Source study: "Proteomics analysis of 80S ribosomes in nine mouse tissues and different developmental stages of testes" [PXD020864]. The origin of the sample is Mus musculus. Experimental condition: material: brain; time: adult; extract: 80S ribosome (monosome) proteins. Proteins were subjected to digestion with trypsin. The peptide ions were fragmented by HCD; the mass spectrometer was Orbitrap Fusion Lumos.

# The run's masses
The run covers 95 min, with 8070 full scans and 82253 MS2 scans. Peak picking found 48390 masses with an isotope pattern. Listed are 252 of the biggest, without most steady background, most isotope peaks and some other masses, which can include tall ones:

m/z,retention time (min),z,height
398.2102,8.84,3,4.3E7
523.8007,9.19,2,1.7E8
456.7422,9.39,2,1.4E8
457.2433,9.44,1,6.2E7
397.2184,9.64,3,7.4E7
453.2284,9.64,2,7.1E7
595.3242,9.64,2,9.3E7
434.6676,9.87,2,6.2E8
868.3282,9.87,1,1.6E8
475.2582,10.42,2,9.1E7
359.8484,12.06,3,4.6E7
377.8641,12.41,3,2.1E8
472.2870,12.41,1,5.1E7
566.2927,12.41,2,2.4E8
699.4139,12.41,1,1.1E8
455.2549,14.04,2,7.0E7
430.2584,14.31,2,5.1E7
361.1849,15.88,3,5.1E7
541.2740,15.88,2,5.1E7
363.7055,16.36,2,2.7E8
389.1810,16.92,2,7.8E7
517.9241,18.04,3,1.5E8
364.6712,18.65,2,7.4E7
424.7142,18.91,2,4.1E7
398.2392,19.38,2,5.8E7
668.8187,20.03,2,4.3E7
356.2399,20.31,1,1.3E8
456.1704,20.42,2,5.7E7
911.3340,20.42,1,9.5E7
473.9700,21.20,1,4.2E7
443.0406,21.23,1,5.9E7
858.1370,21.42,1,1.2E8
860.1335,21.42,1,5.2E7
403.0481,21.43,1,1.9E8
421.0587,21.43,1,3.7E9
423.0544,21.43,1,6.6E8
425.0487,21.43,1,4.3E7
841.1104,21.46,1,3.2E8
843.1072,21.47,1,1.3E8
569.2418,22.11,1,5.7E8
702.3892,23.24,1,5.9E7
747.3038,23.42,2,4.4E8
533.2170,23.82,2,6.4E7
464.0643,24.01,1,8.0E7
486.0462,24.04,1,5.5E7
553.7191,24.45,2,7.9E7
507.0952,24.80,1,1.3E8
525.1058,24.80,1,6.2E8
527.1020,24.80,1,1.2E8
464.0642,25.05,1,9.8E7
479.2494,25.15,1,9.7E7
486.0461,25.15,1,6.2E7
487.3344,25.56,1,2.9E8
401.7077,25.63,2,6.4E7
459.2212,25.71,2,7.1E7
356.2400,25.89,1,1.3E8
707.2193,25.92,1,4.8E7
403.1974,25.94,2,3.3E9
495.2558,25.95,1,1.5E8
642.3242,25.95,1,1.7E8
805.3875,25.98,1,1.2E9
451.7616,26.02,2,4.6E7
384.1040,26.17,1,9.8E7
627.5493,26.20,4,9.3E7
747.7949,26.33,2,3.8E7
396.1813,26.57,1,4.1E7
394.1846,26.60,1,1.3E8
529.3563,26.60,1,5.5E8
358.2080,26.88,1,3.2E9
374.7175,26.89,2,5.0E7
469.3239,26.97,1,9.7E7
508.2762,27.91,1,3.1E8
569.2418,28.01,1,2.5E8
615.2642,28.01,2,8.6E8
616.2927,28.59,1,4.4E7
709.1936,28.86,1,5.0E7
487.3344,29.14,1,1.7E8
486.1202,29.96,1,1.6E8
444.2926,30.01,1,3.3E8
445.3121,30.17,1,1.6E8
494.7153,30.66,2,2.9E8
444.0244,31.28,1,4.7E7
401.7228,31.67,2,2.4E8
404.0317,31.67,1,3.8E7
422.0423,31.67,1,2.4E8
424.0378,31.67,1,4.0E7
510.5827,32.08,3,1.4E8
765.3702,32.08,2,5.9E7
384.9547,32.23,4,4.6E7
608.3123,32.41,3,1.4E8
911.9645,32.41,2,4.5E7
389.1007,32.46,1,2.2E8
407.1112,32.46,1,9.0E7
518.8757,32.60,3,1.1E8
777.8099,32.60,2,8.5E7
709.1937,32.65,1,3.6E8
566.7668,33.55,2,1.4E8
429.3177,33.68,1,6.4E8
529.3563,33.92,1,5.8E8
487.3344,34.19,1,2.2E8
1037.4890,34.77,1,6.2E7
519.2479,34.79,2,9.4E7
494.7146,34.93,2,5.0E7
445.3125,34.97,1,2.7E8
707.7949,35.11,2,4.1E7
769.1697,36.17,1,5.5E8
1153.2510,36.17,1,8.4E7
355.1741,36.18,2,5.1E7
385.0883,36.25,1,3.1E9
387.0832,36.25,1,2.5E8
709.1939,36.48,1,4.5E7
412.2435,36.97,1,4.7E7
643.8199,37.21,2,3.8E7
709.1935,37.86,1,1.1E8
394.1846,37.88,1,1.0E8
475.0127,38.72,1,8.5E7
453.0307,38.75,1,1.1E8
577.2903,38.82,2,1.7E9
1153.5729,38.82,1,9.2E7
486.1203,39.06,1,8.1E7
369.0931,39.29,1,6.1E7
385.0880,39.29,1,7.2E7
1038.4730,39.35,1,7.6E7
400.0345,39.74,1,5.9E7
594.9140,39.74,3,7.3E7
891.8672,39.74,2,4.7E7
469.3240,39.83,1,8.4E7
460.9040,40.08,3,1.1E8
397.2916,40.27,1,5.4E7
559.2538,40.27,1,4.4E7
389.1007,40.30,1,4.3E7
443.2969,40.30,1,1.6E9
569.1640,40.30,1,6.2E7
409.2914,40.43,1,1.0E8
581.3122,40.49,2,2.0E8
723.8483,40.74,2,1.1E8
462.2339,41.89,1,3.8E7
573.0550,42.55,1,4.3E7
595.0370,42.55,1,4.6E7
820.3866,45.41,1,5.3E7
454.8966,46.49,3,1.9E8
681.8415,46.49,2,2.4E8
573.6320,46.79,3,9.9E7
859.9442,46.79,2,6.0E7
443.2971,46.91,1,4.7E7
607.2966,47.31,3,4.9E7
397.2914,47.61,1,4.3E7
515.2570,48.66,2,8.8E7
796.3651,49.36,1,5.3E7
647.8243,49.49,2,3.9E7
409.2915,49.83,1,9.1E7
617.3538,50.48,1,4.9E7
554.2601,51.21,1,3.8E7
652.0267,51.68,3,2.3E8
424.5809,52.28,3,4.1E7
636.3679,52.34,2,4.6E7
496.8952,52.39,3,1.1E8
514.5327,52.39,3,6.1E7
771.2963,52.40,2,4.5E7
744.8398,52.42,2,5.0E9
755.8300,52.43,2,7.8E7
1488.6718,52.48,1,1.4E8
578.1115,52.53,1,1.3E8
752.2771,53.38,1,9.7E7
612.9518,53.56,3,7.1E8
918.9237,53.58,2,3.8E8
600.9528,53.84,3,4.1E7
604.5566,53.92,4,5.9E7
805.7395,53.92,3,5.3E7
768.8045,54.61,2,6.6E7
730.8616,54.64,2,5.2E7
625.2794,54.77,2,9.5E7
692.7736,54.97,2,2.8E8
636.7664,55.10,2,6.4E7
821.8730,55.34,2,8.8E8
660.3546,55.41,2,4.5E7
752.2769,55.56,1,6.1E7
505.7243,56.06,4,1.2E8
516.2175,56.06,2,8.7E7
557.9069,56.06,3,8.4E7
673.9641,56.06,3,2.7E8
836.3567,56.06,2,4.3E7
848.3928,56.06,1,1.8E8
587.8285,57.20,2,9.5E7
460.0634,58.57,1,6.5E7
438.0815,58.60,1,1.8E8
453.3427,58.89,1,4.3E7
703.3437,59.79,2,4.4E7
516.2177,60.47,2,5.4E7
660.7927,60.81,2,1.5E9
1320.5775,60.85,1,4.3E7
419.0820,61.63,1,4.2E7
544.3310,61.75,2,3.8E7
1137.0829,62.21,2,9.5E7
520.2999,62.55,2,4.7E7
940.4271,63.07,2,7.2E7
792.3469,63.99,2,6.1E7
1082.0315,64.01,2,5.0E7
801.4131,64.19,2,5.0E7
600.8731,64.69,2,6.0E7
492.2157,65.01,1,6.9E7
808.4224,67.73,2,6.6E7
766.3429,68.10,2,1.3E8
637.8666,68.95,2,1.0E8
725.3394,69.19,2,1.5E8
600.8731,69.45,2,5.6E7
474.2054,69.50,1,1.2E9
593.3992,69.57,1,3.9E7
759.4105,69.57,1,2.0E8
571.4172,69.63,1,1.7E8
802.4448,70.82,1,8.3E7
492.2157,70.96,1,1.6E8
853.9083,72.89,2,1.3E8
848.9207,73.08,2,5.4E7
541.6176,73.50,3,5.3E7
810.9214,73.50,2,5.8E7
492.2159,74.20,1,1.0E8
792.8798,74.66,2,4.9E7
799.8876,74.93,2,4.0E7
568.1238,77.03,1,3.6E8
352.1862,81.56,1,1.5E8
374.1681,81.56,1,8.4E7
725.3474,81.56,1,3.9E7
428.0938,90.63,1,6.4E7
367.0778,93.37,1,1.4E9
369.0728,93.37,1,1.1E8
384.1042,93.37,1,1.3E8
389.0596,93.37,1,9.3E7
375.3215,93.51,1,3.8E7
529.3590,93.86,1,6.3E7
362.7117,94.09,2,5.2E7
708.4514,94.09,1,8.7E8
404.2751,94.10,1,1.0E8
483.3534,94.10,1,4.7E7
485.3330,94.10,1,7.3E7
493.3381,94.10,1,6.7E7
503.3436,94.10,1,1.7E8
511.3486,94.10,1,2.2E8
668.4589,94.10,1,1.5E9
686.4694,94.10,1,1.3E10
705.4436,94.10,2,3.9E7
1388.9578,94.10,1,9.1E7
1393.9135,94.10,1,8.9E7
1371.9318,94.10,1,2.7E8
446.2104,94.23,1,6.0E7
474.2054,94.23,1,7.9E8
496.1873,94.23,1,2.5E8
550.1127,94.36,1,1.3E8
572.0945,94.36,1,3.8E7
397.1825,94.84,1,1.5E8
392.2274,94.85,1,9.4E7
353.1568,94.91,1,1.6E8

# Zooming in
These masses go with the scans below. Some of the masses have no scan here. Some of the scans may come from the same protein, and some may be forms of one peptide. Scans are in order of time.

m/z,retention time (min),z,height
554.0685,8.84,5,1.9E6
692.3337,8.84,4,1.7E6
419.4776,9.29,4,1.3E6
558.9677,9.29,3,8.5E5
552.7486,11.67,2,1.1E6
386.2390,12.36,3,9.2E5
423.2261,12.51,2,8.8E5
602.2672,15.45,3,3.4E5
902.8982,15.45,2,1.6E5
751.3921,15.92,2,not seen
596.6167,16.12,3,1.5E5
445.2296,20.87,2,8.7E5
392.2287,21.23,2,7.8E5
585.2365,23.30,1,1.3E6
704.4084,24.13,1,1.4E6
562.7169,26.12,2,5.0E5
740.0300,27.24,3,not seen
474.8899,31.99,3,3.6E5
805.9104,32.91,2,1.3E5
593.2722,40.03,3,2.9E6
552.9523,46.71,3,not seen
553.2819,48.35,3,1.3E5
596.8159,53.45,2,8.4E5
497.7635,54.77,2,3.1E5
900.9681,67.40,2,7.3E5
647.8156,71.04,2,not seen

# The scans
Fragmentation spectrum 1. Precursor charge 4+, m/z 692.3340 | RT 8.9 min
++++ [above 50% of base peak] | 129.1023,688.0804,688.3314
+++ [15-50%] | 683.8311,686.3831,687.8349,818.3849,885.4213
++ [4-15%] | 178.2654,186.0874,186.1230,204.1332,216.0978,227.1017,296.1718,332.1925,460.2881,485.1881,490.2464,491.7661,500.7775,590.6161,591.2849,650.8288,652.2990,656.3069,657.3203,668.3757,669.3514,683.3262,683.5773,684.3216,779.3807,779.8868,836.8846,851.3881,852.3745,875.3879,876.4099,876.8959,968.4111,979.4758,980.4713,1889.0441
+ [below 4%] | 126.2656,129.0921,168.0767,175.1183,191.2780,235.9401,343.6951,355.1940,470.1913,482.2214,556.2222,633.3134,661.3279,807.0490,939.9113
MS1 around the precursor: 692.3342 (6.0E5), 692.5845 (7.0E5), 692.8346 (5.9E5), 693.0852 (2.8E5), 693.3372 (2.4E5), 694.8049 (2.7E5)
Likeliest peptide: QGKPEEEAKPDEQGQDEGKPEKQGK (high, 99%)
Fragment matches: 129.1023 -> y1-H2O; 168.0767 -> b2-H2O; 186.0874 -> b2; 186.1230 -> y2-H2O; 204.1332 -> y2; 227.1017 -> internal-PE; 296.1718 -> b3-H2O; 332.1925 -> y3; 343.6951 -> y6++; 460.2881 -> y4; 470.1913 -> internal-PDEQ; 485.1881 -> internal-PEEE; 490.2464 -> b9-H2O++; 491.7661 -> y9-H2O++; 500.7775 -> y9++; 556.2222 -> internal-PEEEA; 590.6161 -> y16+++; 633.3134 -> y17+++; 650.8288 -> y12++; 652.2990 -> b6-NH3; 668.3757 -> y6-H2O; 669.3514 -> y6-NH3; 684.3216 -> internal-PEEEAK; 686.3831 -> y6; 687.8349 -> precursor-H2O++++; 688.0804 -> precursor-NH3++++; 688.3314 -> precursor-NH3++++ M+1; 779.3807 -> y14++; 779.8868 -> y14++ M+1; 818.3849 -> y22+++; 836.8846 -> y15++; 851.3881 -> b8-H2O; 852.3745 -> b8-NH3; 875.3879 -> b16-NH3++; 876.4099 -> y16-H2O++; 885.4213 -> y16++; 939.9113 -> b17-NH3++; 968.4111 -> b18-NH3++; 979.4758 -> b9-H2O; 980.4713 -> b9-NH3

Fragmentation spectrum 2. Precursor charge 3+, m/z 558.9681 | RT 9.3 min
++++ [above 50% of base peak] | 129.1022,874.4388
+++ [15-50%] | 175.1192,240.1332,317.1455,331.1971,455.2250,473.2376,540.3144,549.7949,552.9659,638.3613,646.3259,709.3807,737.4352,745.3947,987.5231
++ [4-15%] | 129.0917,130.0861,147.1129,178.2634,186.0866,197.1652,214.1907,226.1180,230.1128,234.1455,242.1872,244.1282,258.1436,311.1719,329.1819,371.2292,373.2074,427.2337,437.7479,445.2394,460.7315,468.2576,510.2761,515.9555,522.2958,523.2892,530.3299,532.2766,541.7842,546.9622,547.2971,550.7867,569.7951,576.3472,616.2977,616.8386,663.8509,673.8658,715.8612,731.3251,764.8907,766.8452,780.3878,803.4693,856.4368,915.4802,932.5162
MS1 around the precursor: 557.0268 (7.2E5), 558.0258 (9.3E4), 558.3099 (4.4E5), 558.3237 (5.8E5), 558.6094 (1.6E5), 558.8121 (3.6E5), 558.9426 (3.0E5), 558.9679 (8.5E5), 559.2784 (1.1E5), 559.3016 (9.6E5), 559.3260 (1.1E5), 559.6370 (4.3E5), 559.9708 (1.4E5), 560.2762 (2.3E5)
Likeliest peptide: EKANGTTVHVGIHPSK (high, 99%)
Fragment matches: 129.1022 -> y1-H2O; 130.0861 -> y1-NH3; 147.1129 -> y1; 226.1180 -> y4-NH3++; 234.1455 -> y2; 240.1332 -> b2-H2O; 258.1436 -> b2; 311.1719 -> b3-H2O; 329.1819 -> b3; 331.1971 -> y3; 437.7479 -> y8++; 460.7315 -> b9-H2O++; 468.2576 -> y4; 510.2761 -> b10-H2O++; 515.9555 -> y15+++; 552.9659 -> precursor-H2O+++; 616.8386 -> y12++; 638.3613 -> y6; 663.8509 -> b13-H2O++; 673.8658 -> y13++; 709.3807 -> y14++; 737.4352 -> y7; 764.8907 -> b15++

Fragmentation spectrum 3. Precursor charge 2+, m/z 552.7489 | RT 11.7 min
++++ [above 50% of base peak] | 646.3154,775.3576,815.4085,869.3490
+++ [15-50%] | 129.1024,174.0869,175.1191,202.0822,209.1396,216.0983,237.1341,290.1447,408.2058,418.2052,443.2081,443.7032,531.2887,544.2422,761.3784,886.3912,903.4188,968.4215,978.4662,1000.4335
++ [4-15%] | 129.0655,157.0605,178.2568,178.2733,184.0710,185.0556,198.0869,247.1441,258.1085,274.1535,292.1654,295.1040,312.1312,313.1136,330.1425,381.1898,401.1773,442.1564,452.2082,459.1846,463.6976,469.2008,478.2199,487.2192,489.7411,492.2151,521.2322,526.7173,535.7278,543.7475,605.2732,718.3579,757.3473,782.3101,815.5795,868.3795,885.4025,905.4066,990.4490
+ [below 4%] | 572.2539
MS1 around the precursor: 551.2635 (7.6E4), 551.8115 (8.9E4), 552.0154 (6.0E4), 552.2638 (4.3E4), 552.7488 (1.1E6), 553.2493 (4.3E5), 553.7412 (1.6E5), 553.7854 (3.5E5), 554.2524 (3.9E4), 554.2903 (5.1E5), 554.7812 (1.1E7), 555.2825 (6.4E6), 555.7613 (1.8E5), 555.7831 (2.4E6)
Likeliest peptide: NSQEDLQDR (high, 99%)
Fragment matches: 174.0869 -> a2; 175.1191 -> y1; 184.0710 -> b2-H2O; 185.0556 -> b2-NH3; 198.0869 -> internal-SQ-H2O; 202.0822 -> b2; 216.0983 -> internal-SQ; 258.1085 -> internal-QE; 290.1447 -> y2; 312.1312 -> b3-H2O; 313.1136 -> b3-NH3; 330.1425 -> b3; 401.1773 -> y3-NH3; 418.2052 -> y3; 442.1564 -> b4-NH3; 443.2081 -> y7-H2O++; 443.7032 -> y7-NH3++; 452.2082 -> y7++; 459.1846 -> b4; 487.2192 -> y8-NH3++; 531.2887 -> y4; 543.7475 -> precursor-H2O++; 646.3154 -> y5; 757.3473 -> y6-H2O; 775.3576 -> y6; 885.4025 -> y7-H2O; 886.3912 -> y7-NH3; 903.4188 -> y7; 990.4490 -> y8

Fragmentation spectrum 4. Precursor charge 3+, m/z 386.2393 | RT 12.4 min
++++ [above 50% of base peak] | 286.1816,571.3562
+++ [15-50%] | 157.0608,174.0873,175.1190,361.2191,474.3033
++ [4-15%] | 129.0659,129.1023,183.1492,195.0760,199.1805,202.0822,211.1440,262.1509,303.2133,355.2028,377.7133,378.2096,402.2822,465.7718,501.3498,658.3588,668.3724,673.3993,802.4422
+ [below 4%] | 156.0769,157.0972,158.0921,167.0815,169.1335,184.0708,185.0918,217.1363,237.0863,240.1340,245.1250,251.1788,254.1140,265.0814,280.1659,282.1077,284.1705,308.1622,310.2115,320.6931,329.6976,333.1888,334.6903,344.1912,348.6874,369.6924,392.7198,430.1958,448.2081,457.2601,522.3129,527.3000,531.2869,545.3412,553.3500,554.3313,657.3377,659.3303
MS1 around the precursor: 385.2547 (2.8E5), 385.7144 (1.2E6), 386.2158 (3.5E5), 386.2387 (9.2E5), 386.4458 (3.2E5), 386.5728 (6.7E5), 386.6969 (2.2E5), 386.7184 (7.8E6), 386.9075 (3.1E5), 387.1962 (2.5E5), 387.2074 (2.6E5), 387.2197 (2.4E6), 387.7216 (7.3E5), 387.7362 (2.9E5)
Likeliest peptide: LIKEGDVVKR (high, 99%)
Fragment matches: 158.0921 -> y1-NH3; 169.1335 -> b3-H2O++; 175.1190 -> y1; 199.1805 -> a2; 251.1788 -> y4++; 303.2133 -> y2; 392.7198 -> y7-H2O++; 402.2822 -> y3; 457.2601 -> y8-NH3++; 465.7718 -> y8++; 501.3498 -> y4; 522.3129 -> y9++; 673.3993 -> y6; 802.4422 -> y7

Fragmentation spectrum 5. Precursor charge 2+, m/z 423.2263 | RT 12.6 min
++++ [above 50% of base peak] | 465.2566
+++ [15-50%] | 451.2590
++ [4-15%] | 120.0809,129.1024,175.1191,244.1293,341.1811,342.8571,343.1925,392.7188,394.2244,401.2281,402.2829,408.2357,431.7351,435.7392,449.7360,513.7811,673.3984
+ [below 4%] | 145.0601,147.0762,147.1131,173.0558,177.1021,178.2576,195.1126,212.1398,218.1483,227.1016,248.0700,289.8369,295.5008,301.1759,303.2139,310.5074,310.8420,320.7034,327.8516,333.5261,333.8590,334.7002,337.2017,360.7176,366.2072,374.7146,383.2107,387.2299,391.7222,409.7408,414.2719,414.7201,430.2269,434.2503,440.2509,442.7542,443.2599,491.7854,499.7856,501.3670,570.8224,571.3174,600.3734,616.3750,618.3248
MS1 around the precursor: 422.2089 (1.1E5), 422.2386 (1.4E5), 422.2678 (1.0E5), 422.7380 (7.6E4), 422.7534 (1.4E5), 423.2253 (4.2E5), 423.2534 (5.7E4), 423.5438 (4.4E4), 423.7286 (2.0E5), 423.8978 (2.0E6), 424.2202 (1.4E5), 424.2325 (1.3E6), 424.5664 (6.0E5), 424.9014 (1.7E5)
Likeliest peptide: (+43.01)-EGDVVKR (low, 40%)
Fragment matches: 145.0601 -> a1; 173.0558 -> b1; 175.1191 -> y1; 303.2139 -> y2; 337.2017 -> y6++; 402.2829 -> y3; 616.3750 -> y5; 673.3984 -> y6

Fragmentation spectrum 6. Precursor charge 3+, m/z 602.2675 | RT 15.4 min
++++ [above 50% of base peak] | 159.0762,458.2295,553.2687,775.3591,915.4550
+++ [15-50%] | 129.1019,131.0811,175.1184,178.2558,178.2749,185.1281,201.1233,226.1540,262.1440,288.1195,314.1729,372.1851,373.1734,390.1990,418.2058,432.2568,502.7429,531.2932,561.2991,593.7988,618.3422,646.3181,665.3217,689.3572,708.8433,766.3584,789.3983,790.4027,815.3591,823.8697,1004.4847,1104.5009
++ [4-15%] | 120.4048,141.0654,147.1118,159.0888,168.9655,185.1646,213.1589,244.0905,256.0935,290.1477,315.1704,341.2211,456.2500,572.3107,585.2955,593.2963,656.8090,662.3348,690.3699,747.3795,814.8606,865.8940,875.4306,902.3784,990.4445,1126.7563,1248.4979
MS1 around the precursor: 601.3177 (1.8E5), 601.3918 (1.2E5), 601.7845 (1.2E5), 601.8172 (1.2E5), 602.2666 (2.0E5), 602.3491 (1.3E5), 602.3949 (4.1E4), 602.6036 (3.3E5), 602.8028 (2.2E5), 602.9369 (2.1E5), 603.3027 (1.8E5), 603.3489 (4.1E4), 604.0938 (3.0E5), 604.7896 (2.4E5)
Relative to scan 3, the neutral mass is about 700.30 Da heavier. Recurring here: that scan's y1, y2, y3, y4, y5, y6 and y8. Shifted by that mass: scan 3's b2 to 902.3784 (b9 here).
Likeliest peptide: GTDDSPKNSQEDLQDR (high, 99%)
Fragment matches: 131.0811 -> a2; 141.0654 -> b2-H2O; 159.0762 -> b2; 175.1184 -> y1; 256.0935 -> b3-H2O; 290.1477 -> y2; 418.2058 -> y3; 531.2932 -> y4; 646.3181 -> y5; 656.8090 -> y11-NH3++; 665.3217 -> y11++; 708.8433 -> y12++; 766.3584 -> y13++; 775.3591 -> y6; 814.8606 -> y14-H2O++; 815.3591 -> b8; 823.8697 -> y14++; 865.8940 -> y15-NH3++; 902.3784 -> b9; 990.4445 -> y8; 1104.5009 -> y9

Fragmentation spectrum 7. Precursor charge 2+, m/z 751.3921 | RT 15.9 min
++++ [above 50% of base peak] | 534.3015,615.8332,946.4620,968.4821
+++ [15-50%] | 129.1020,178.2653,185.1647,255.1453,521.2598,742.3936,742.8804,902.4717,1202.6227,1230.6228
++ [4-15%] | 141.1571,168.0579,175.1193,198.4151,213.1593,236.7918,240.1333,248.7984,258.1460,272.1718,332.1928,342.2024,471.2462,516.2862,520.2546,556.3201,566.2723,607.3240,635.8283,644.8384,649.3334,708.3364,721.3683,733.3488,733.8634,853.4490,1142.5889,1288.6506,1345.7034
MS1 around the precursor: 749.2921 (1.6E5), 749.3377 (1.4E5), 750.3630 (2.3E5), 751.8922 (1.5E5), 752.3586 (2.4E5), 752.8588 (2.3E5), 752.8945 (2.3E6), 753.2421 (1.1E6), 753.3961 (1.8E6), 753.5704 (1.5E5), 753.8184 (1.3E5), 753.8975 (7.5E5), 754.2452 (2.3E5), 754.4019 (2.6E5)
Likeliest peptide: AAEKRPAEDYVPR (high, 99%)
Fragment matches: 175.1193 -> y1; 240.1333 -> internal-EK-H2O; 255.1453 -> y2-NH3; 258.1460 -> internal-EK; 272.1718 -> y2; 534.3015 -> y4; 556.3201 -> b5; 566.2723 -> b10++; 607.3240 -> y10-NH3++; 615.8332 -> y10++; 649.3334 -> y5; 742.3936 -> precursor-H2O++; 742.8804 -> precursor-NH3++; 853.4490 -> b8; 946.4620 -> y8; 968.4821 -> b9; 1202.6227 -> a11; 1230.6228 -> b11

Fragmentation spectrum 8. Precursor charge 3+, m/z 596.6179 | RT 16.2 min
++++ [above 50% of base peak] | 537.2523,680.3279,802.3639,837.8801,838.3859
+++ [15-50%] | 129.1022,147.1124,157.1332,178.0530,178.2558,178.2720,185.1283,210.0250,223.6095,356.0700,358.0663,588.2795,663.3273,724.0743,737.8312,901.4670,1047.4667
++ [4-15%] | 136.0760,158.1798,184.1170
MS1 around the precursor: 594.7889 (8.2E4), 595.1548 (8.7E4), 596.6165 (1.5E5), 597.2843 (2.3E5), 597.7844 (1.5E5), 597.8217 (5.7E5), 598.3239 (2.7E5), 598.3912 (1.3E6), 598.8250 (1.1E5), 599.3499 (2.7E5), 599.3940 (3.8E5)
Likeliest peptide: IAEDPSRDGPSPTSGSSK (fairly high, 90%)
Fragment matches: 129.1022 -> y1-H2O; 147.1124 -> y1; 157.1332 -> a2; 185.1283 -> b2; 588.2795 -> y12++; 663.3273 -> y7; 680.3279 -> y14++; 737.8312 -> y15++; 802.3639 -> y16++; 837.8801 -> y17++; 838.3859 -> y17++ M+1

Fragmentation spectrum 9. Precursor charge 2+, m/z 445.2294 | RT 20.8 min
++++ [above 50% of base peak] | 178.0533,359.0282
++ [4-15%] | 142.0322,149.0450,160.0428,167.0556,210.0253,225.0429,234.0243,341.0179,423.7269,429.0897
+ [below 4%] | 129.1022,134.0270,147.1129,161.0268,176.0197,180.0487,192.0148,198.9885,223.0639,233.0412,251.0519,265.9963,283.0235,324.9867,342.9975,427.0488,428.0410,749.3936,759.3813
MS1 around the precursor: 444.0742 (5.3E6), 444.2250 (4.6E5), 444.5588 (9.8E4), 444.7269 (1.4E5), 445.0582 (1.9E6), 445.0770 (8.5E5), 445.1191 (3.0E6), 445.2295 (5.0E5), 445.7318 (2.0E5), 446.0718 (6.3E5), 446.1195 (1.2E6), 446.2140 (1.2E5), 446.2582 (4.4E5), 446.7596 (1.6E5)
Likeliest peptide: no peptide assigned

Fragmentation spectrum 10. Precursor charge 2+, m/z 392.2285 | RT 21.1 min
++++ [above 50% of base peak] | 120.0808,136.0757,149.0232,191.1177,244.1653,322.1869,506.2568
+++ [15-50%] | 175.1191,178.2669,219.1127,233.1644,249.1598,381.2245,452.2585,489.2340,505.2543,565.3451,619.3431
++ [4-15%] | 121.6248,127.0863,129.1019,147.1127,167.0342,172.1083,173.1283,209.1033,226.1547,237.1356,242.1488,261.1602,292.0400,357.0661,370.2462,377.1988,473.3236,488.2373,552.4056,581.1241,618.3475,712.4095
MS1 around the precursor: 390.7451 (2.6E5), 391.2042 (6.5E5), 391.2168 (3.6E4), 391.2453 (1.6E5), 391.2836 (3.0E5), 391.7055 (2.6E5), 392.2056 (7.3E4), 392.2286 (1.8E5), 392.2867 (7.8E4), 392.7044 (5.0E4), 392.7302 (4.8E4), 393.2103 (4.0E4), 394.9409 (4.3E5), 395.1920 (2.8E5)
Likeliest peptide: AFIAHPK (high, 99%)
Fragment matches: 120.0808 -> imm. F; 129.1019 -> y1-H2O; 147.1127 -> y1; 191.1177 -> a2; 219.1127 -> b2; 226.1547 -> y2-H2O; 244.1653 -> y2; 322.1869 -> internal-IAH; 381.2245 -> y3; 452.2585 -> y4; 565.3451 -> y5; 712.4095 -> y6

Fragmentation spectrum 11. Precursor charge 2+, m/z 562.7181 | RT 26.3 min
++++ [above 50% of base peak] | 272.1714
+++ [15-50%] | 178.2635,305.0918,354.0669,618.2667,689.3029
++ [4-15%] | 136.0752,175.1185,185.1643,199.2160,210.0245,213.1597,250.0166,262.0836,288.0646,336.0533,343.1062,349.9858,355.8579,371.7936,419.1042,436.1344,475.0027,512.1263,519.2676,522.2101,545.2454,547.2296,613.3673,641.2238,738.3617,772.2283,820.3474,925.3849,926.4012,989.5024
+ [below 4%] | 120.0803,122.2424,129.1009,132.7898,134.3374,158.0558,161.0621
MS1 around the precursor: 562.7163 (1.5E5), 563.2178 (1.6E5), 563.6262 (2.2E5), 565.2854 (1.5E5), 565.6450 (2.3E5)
Likeliest peptide: (+43.01)-NM(+15.99)MAAC(+57.02)DPR (fairly high, 85%)
Fragment matches: 158.0558 -> b1; 175.1185 -> y1; 272.1714 -> y2; 288.0646 -> b2-NH3; 305.0918 -> b2; 419.1042 -> b3-NH3; 436.1344 -> b3; 547.2296 -> y4; 618.2667 -> y5; 689.3029 -> y6; 820.3474 -> y7

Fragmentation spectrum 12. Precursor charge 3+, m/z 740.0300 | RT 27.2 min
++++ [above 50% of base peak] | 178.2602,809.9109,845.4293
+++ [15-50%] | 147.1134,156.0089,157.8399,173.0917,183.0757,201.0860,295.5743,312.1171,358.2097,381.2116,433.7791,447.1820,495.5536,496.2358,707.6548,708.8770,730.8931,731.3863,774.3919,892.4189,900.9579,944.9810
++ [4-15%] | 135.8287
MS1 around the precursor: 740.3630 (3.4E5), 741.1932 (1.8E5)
Likeliest peptide: EAEAQAAMEANSEGSLTRPKK (fairly high, 90%)
Fragment matches: 147.1134 -> y1; 173.0917 -> a2; 183.0757 -> b2-H2O; 201.0860 -> b2; 312.1171 -> b3-H2O; 708.8770 -> y13++; 774.3919 -> y14++; 809.9109 -> y15++; 845.4293 -> y16++; 944.9810 -> y18++

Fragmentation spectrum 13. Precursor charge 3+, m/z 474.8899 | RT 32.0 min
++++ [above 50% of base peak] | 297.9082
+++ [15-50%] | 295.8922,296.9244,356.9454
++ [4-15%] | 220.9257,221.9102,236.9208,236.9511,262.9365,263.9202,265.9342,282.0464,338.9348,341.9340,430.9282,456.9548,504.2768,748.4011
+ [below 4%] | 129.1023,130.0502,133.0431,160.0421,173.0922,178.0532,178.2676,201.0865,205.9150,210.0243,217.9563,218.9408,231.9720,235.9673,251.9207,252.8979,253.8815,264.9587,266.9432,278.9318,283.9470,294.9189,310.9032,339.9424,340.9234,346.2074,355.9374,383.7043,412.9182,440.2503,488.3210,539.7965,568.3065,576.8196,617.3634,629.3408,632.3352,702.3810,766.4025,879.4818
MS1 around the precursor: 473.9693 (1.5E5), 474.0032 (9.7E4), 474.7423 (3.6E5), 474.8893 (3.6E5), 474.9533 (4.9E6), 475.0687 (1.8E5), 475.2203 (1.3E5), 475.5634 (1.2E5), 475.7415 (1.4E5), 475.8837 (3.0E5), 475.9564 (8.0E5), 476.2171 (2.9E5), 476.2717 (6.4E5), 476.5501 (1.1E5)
Likeliest peptide: QQMLENQM(+15.99)EVR picked at isotope +1 (very low, 35%); QQM(+15.99)LENQMEVR picked at isotope +1 (very low, 10%)
Too few site-determining ions to place the modification firmly.
Fragment matches (top candidate): no ion series assigned

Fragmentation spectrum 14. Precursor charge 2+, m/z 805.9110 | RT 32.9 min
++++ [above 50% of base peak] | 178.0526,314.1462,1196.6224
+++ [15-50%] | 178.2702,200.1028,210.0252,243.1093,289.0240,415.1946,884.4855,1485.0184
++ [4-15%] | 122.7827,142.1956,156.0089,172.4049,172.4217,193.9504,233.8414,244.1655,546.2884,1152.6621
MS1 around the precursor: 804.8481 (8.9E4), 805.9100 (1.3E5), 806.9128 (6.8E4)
Likeliest peptide: (+43.01)-AQATPSQPLQSSQPK (low, 40%)
Fragment matches: 200.1028 -> internal-QA; 243.1093 -> b2; 244.1655 -> y2; 314.1462 -> b3; 415.1946 -> b4; 546.2884 -> y5; 884.4855 -> y8; 1196.6224 -> y11

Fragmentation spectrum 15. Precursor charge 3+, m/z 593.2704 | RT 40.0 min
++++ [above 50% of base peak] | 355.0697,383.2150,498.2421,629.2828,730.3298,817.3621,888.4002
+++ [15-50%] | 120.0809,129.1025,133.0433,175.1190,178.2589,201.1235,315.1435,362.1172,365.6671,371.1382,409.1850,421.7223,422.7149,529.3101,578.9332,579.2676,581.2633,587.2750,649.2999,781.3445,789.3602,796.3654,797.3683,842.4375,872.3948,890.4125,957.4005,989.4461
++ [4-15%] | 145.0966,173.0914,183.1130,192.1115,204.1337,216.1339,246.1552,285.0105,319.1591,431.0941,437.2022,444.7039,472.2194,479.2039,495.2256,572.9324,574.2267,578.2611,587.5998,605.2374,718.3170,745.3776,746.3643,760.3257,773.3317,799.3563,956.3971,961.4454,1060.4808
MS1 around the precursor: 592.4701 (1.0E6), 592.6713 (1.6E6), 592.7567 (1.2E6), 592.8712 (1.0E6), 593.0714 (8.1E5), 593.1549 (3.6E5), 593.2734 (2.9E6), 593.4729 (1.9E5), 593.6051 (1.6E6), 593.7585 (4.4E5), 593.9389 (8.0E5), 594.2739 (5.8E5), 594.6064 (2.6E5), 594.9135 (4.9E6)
Likeliest peptide: no peptide assigned

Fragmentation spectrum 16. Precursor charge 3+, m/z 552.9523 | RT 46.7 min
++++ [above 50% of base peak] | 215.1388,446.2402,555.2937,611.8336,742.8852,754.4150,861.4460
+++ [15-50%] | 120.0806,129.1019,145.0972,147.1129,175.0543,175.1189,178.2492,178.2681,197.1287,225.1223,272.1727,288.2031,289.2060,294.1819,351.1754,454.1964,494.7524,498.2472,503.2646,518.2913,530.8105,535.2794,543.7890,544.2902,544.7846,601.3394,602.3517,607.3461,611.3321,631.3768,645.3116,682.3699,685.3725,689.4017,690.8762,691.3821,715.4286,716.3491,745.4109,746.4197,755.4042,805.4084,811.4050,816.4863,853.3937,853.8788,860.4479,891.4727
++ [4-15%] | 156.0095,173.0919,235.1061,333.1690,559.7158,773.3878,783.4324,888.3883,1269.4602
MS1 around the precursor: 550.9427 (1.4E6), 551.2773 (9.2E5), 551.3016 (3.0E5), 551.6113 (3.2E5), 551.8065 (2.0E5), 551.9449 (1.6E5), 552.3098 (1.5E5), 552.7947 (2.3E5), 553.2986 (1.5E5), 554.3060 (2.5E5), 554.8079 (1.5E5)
Likeliest peptide: ATDFIDQALAHKNGR (high, 99%)
Fragment matches: 120.0806 -> imm. F; 145.0972 -> a2; 173.0919 -> b2; 175.1189 -> y1; 555.2937 -> y10++; 611.3321 -> y5; 611.8336 -> y11++; 682.3699 -> y6; 685.3725 -> y12++; 742.8852 -> y13++

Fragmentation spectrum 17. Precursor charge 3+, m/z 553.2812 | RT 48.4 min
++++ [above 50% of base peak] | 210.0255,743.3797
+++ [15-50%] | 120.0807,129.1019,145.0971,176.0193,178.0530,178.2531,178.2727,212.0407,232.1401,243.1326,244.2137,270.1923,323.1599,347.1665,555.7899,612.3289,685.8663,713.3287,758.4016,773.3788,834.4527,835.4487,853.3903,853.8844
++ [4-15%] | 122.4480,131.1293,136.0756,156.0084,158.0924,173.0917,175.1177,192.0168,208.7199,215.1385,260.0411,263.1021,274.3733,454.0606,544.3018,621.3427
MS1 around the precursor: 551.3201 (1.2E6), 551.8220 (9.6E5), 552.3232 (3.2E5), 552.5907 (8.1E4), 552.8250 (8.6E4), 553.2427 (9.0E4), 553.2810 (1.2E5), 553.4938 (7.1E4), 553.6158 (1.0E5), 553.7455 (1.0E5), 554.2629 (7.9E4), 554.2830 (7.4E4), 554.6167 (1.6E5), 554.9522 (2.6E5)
Against scan 16, this peptide measures about 0.99 Da heavier. Shared peaks include scan 16's b2 and y1. Moved by the same mass, divided by the ion's charge: scan 16's y5 to 612.3289, y10++ to 555.7899, y12++ to 685.8663, y13++ to 743.3797.
Likeliest peptide: ATDFIDQALAHKN(+0.98)GR (high, 98%)
Fragment matches: 120.0807 -> imm. F; 145.0971 -> a2; 158.0924 -> y1-NH3; 173.0917 -> b2; 175.1177 -> y1; 232.1401 -> y2; 347.1665 -> y3; 555.7899 -> y10++; 612.3289 -> y5; 685.8663 -> y12++; 743.3797 -> y13++

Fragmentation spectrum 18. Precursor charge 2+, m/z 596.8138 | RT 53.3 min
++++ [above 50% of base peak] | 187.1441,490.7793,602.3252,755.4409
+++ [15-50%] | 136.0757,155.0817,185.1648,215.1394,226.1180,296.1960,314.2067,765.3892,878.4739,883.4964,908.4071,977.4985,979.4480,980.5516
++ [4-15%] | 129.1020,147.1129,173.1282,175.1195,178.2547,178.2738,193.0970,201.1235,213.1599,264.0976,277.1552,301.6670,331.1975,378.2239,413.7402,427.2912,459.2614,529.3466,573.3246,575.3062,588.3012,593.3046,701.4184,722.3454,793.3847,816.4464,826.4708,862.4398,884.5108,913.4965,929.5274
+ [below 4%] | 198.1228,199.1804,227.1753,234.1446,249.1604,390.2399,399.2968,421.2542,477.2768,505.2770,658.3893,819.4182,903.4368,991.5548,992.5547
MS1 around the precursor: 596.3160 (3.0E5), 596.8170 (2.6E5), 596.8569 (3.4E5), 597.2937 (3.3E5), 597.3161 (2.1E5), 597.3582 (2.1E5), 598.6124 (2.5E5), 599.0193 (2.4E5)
Likeliest peptide: (+43.01)-GYLDKLEPSK (very low, 35%)
Fragment matches: 129.1020 -> y1-H2O; 136.0757 -> imm. Y; 147.1129 -> y1; 234.1446 -> y2; 264.0976 -> b2; 331.1975 -> y3; 573.3246 -> y5; 588.3012 -> precursor-NH3++; 701.4184 -> y6; 816.4464 -> y7; 929.5274 -> y8

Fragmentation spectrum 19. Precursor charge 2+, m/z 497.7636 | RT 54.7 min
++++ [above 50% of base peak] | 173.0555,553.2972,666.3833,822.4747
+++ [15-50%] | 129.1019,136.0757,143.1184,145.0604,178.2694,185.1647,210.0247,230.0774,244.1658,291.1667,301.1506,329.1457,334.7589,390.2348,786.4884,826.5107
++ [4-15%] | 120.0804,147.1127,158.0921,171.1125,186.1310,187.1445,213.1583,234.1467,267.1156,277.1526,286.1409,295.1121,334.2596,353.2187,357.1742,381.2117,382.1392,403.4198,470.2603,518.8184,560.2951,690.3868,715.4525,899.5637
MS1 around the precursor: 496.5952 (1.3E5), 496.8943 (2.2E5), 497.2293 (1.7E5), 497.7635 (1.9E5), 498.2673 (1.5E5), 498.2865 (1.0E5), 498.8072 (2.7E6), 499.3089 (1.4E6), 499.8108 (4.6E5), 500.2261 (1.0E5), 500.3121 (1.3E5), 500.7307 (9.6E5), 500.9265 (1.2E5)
Likeliest peptide: (+43.01)-EGVLYVGSK (fairly high, 90%)
Fragment matches: 129.1019 -> y1-H2O; 136.0757 -> imm. Y; 145.0604 -> a1; 147.1127 -> y1; 173.0555 -> b1; 185.1647 -> internal-VL-CO; 213.1583 -> internal-VL; 230.0774 -> b2; 234.1467 -> y2; 277.1526 -> y5++; 291.1667 -> y3; 301.1506 -> a3; 329.1457 -> b3; 390.2348 -> y4; 553.2972 -> y5; 666.3833 -> y6; 822.4747 -> y8

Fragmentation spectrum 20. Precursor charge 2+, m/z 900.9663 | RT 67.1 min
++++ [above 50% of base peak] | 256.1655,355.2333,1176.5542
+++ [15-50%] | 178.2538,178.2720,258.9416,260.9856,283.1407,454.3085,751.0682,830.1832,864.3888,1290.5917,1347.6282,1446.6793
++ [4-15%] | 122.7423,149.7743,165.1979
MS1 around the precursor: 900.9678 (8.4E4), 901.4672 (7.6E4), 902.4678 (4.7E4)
Likeliest peptide: (+43.01)-VIVVGNPANTNC(+57.02)LTASK (very low, 35%)
Fragment matches: 256.1655 -> b2; 283.1407 -> internal-NPA; 355.2333 -> b3; 454.3085 -> b4; 1176.5542 -> y11; 1290.5917 -> y12; 1347.6282 -> y13; 1446.6793 -> y14

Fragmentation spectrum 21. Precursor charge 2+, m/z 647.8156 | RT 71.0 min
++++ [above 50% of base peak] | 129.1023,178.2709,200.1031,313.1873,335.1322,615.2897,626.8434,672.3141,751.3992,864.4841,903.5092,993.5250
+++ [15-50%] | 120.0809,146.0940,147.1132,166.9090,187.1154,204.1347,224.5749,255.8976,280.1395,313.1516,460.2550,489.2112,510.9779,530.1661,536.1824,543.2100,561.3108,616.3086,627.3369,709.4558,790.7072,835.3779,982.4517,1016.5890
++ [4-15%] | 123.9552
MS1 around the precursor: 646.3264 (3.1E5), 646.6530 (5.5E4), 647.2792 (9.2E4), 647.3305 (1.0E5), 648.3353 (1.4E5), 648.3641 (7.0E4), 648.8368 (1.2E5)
Likeliest peptide: (+43.01)-GVLFYGPPGC(+57.02)GK (fairly high, 85%)
Fragment matches: 120.0809 -> imm. F; 129.1023 -> y1-H2O; 147.1132 -> y1; 200.1031 -> b2; 204.1347 -> y2; 313.1873 -> b3; 460.2550 -> b4; 615.2897 -> y6; 672.3141 -> y7; 835.3779 -> y8; 982.4517 -> y9

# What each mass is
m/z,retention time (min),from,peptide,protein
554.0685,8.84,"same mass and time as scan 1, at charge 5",QGKPEEEAKPDEQGQDEGKPEKQGK,Tceal3
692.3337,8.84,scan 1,QGKPEEEAKPDEQGQDEGKPEKQGK,Tceal3
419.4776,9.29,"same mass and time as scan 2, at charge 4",EKANGTTVHVGIHPSK,Rpl26
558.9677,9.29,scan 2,EKANGTTVHVGIHPSK,Rpl26
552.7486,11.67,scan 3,NSQEDLQDR,Tceal3 (or a close relative)
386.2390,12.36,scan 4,LIKEGDVVKR,Atp5f1a
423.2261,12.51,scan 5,(+43.01)-EGDVVKR (only a guess),"Atp5f1a, if the peptide is right"
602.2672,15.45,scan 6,GTDDSPKNSQEDLQDR,Tceal3 (or a close relative)
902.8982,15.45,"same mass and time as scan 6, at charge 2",GTDDSPKNSQEDLQDR,Tceal3 (or a close relative)
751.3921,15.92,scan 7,AAEKRPAEDYVPR,Tceal3 (or a close relative)
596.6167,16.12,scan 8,IAEDPSRDGPSPTSGSSK,Ryr2
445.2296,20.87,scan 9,no label,-
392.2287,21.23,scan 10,AFIAHPK,Rpl29
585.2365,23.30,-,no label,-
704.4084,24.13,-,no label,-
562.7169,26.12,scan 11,(+43.01)-NM(+15.99)MAAC(+57.02)DPR,Tubb2a (or a close relative)
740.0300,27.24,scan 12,EAEAQAAMEANSEGSLTRPKK,Cplx1
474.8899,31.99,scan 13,QQMLENQM(+15.99)EVR picked at isotope +1 (only a guess),"Sptbn1, if the peptide is right"
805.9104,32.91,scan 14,(+43.01)-AQATPSQPLQSSQPK (only a guess),"Aak1, if the peptide is right"
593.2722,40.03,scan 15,no label,-
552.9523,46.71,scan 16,ATDFIDQALAHKNGR,Dusp3
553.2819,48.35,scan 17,ATDFIDQALAHKN(+0.98)GR,Dusp3
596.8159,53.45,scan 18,(+43.01)-GYLDKLEPSK (only a guess),"Atp5f1a, if the peptide is right"
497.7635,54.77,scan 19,(+43.01)-EGVLYVGSK,Snca (or a close relative)
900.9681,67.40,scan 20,(+43.01)-VIVVGNPANTNC(+57.02)LTASK (only a guess),"Mdh1, if the peptide is right"
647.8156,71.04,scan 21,(+43.01)-GVLFYGPPGC(+57.02)GK,Vcp

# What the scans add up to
- Scans 1, 3, 6 and 7: 4 peptides of Transcription elongation factor A protein-like 3 (Tceal3, Q8R0A5). These scans cover residues 46-70, 95-107 and 116-131 of its 200 residues. 3 of the peptides could also come from a close relative.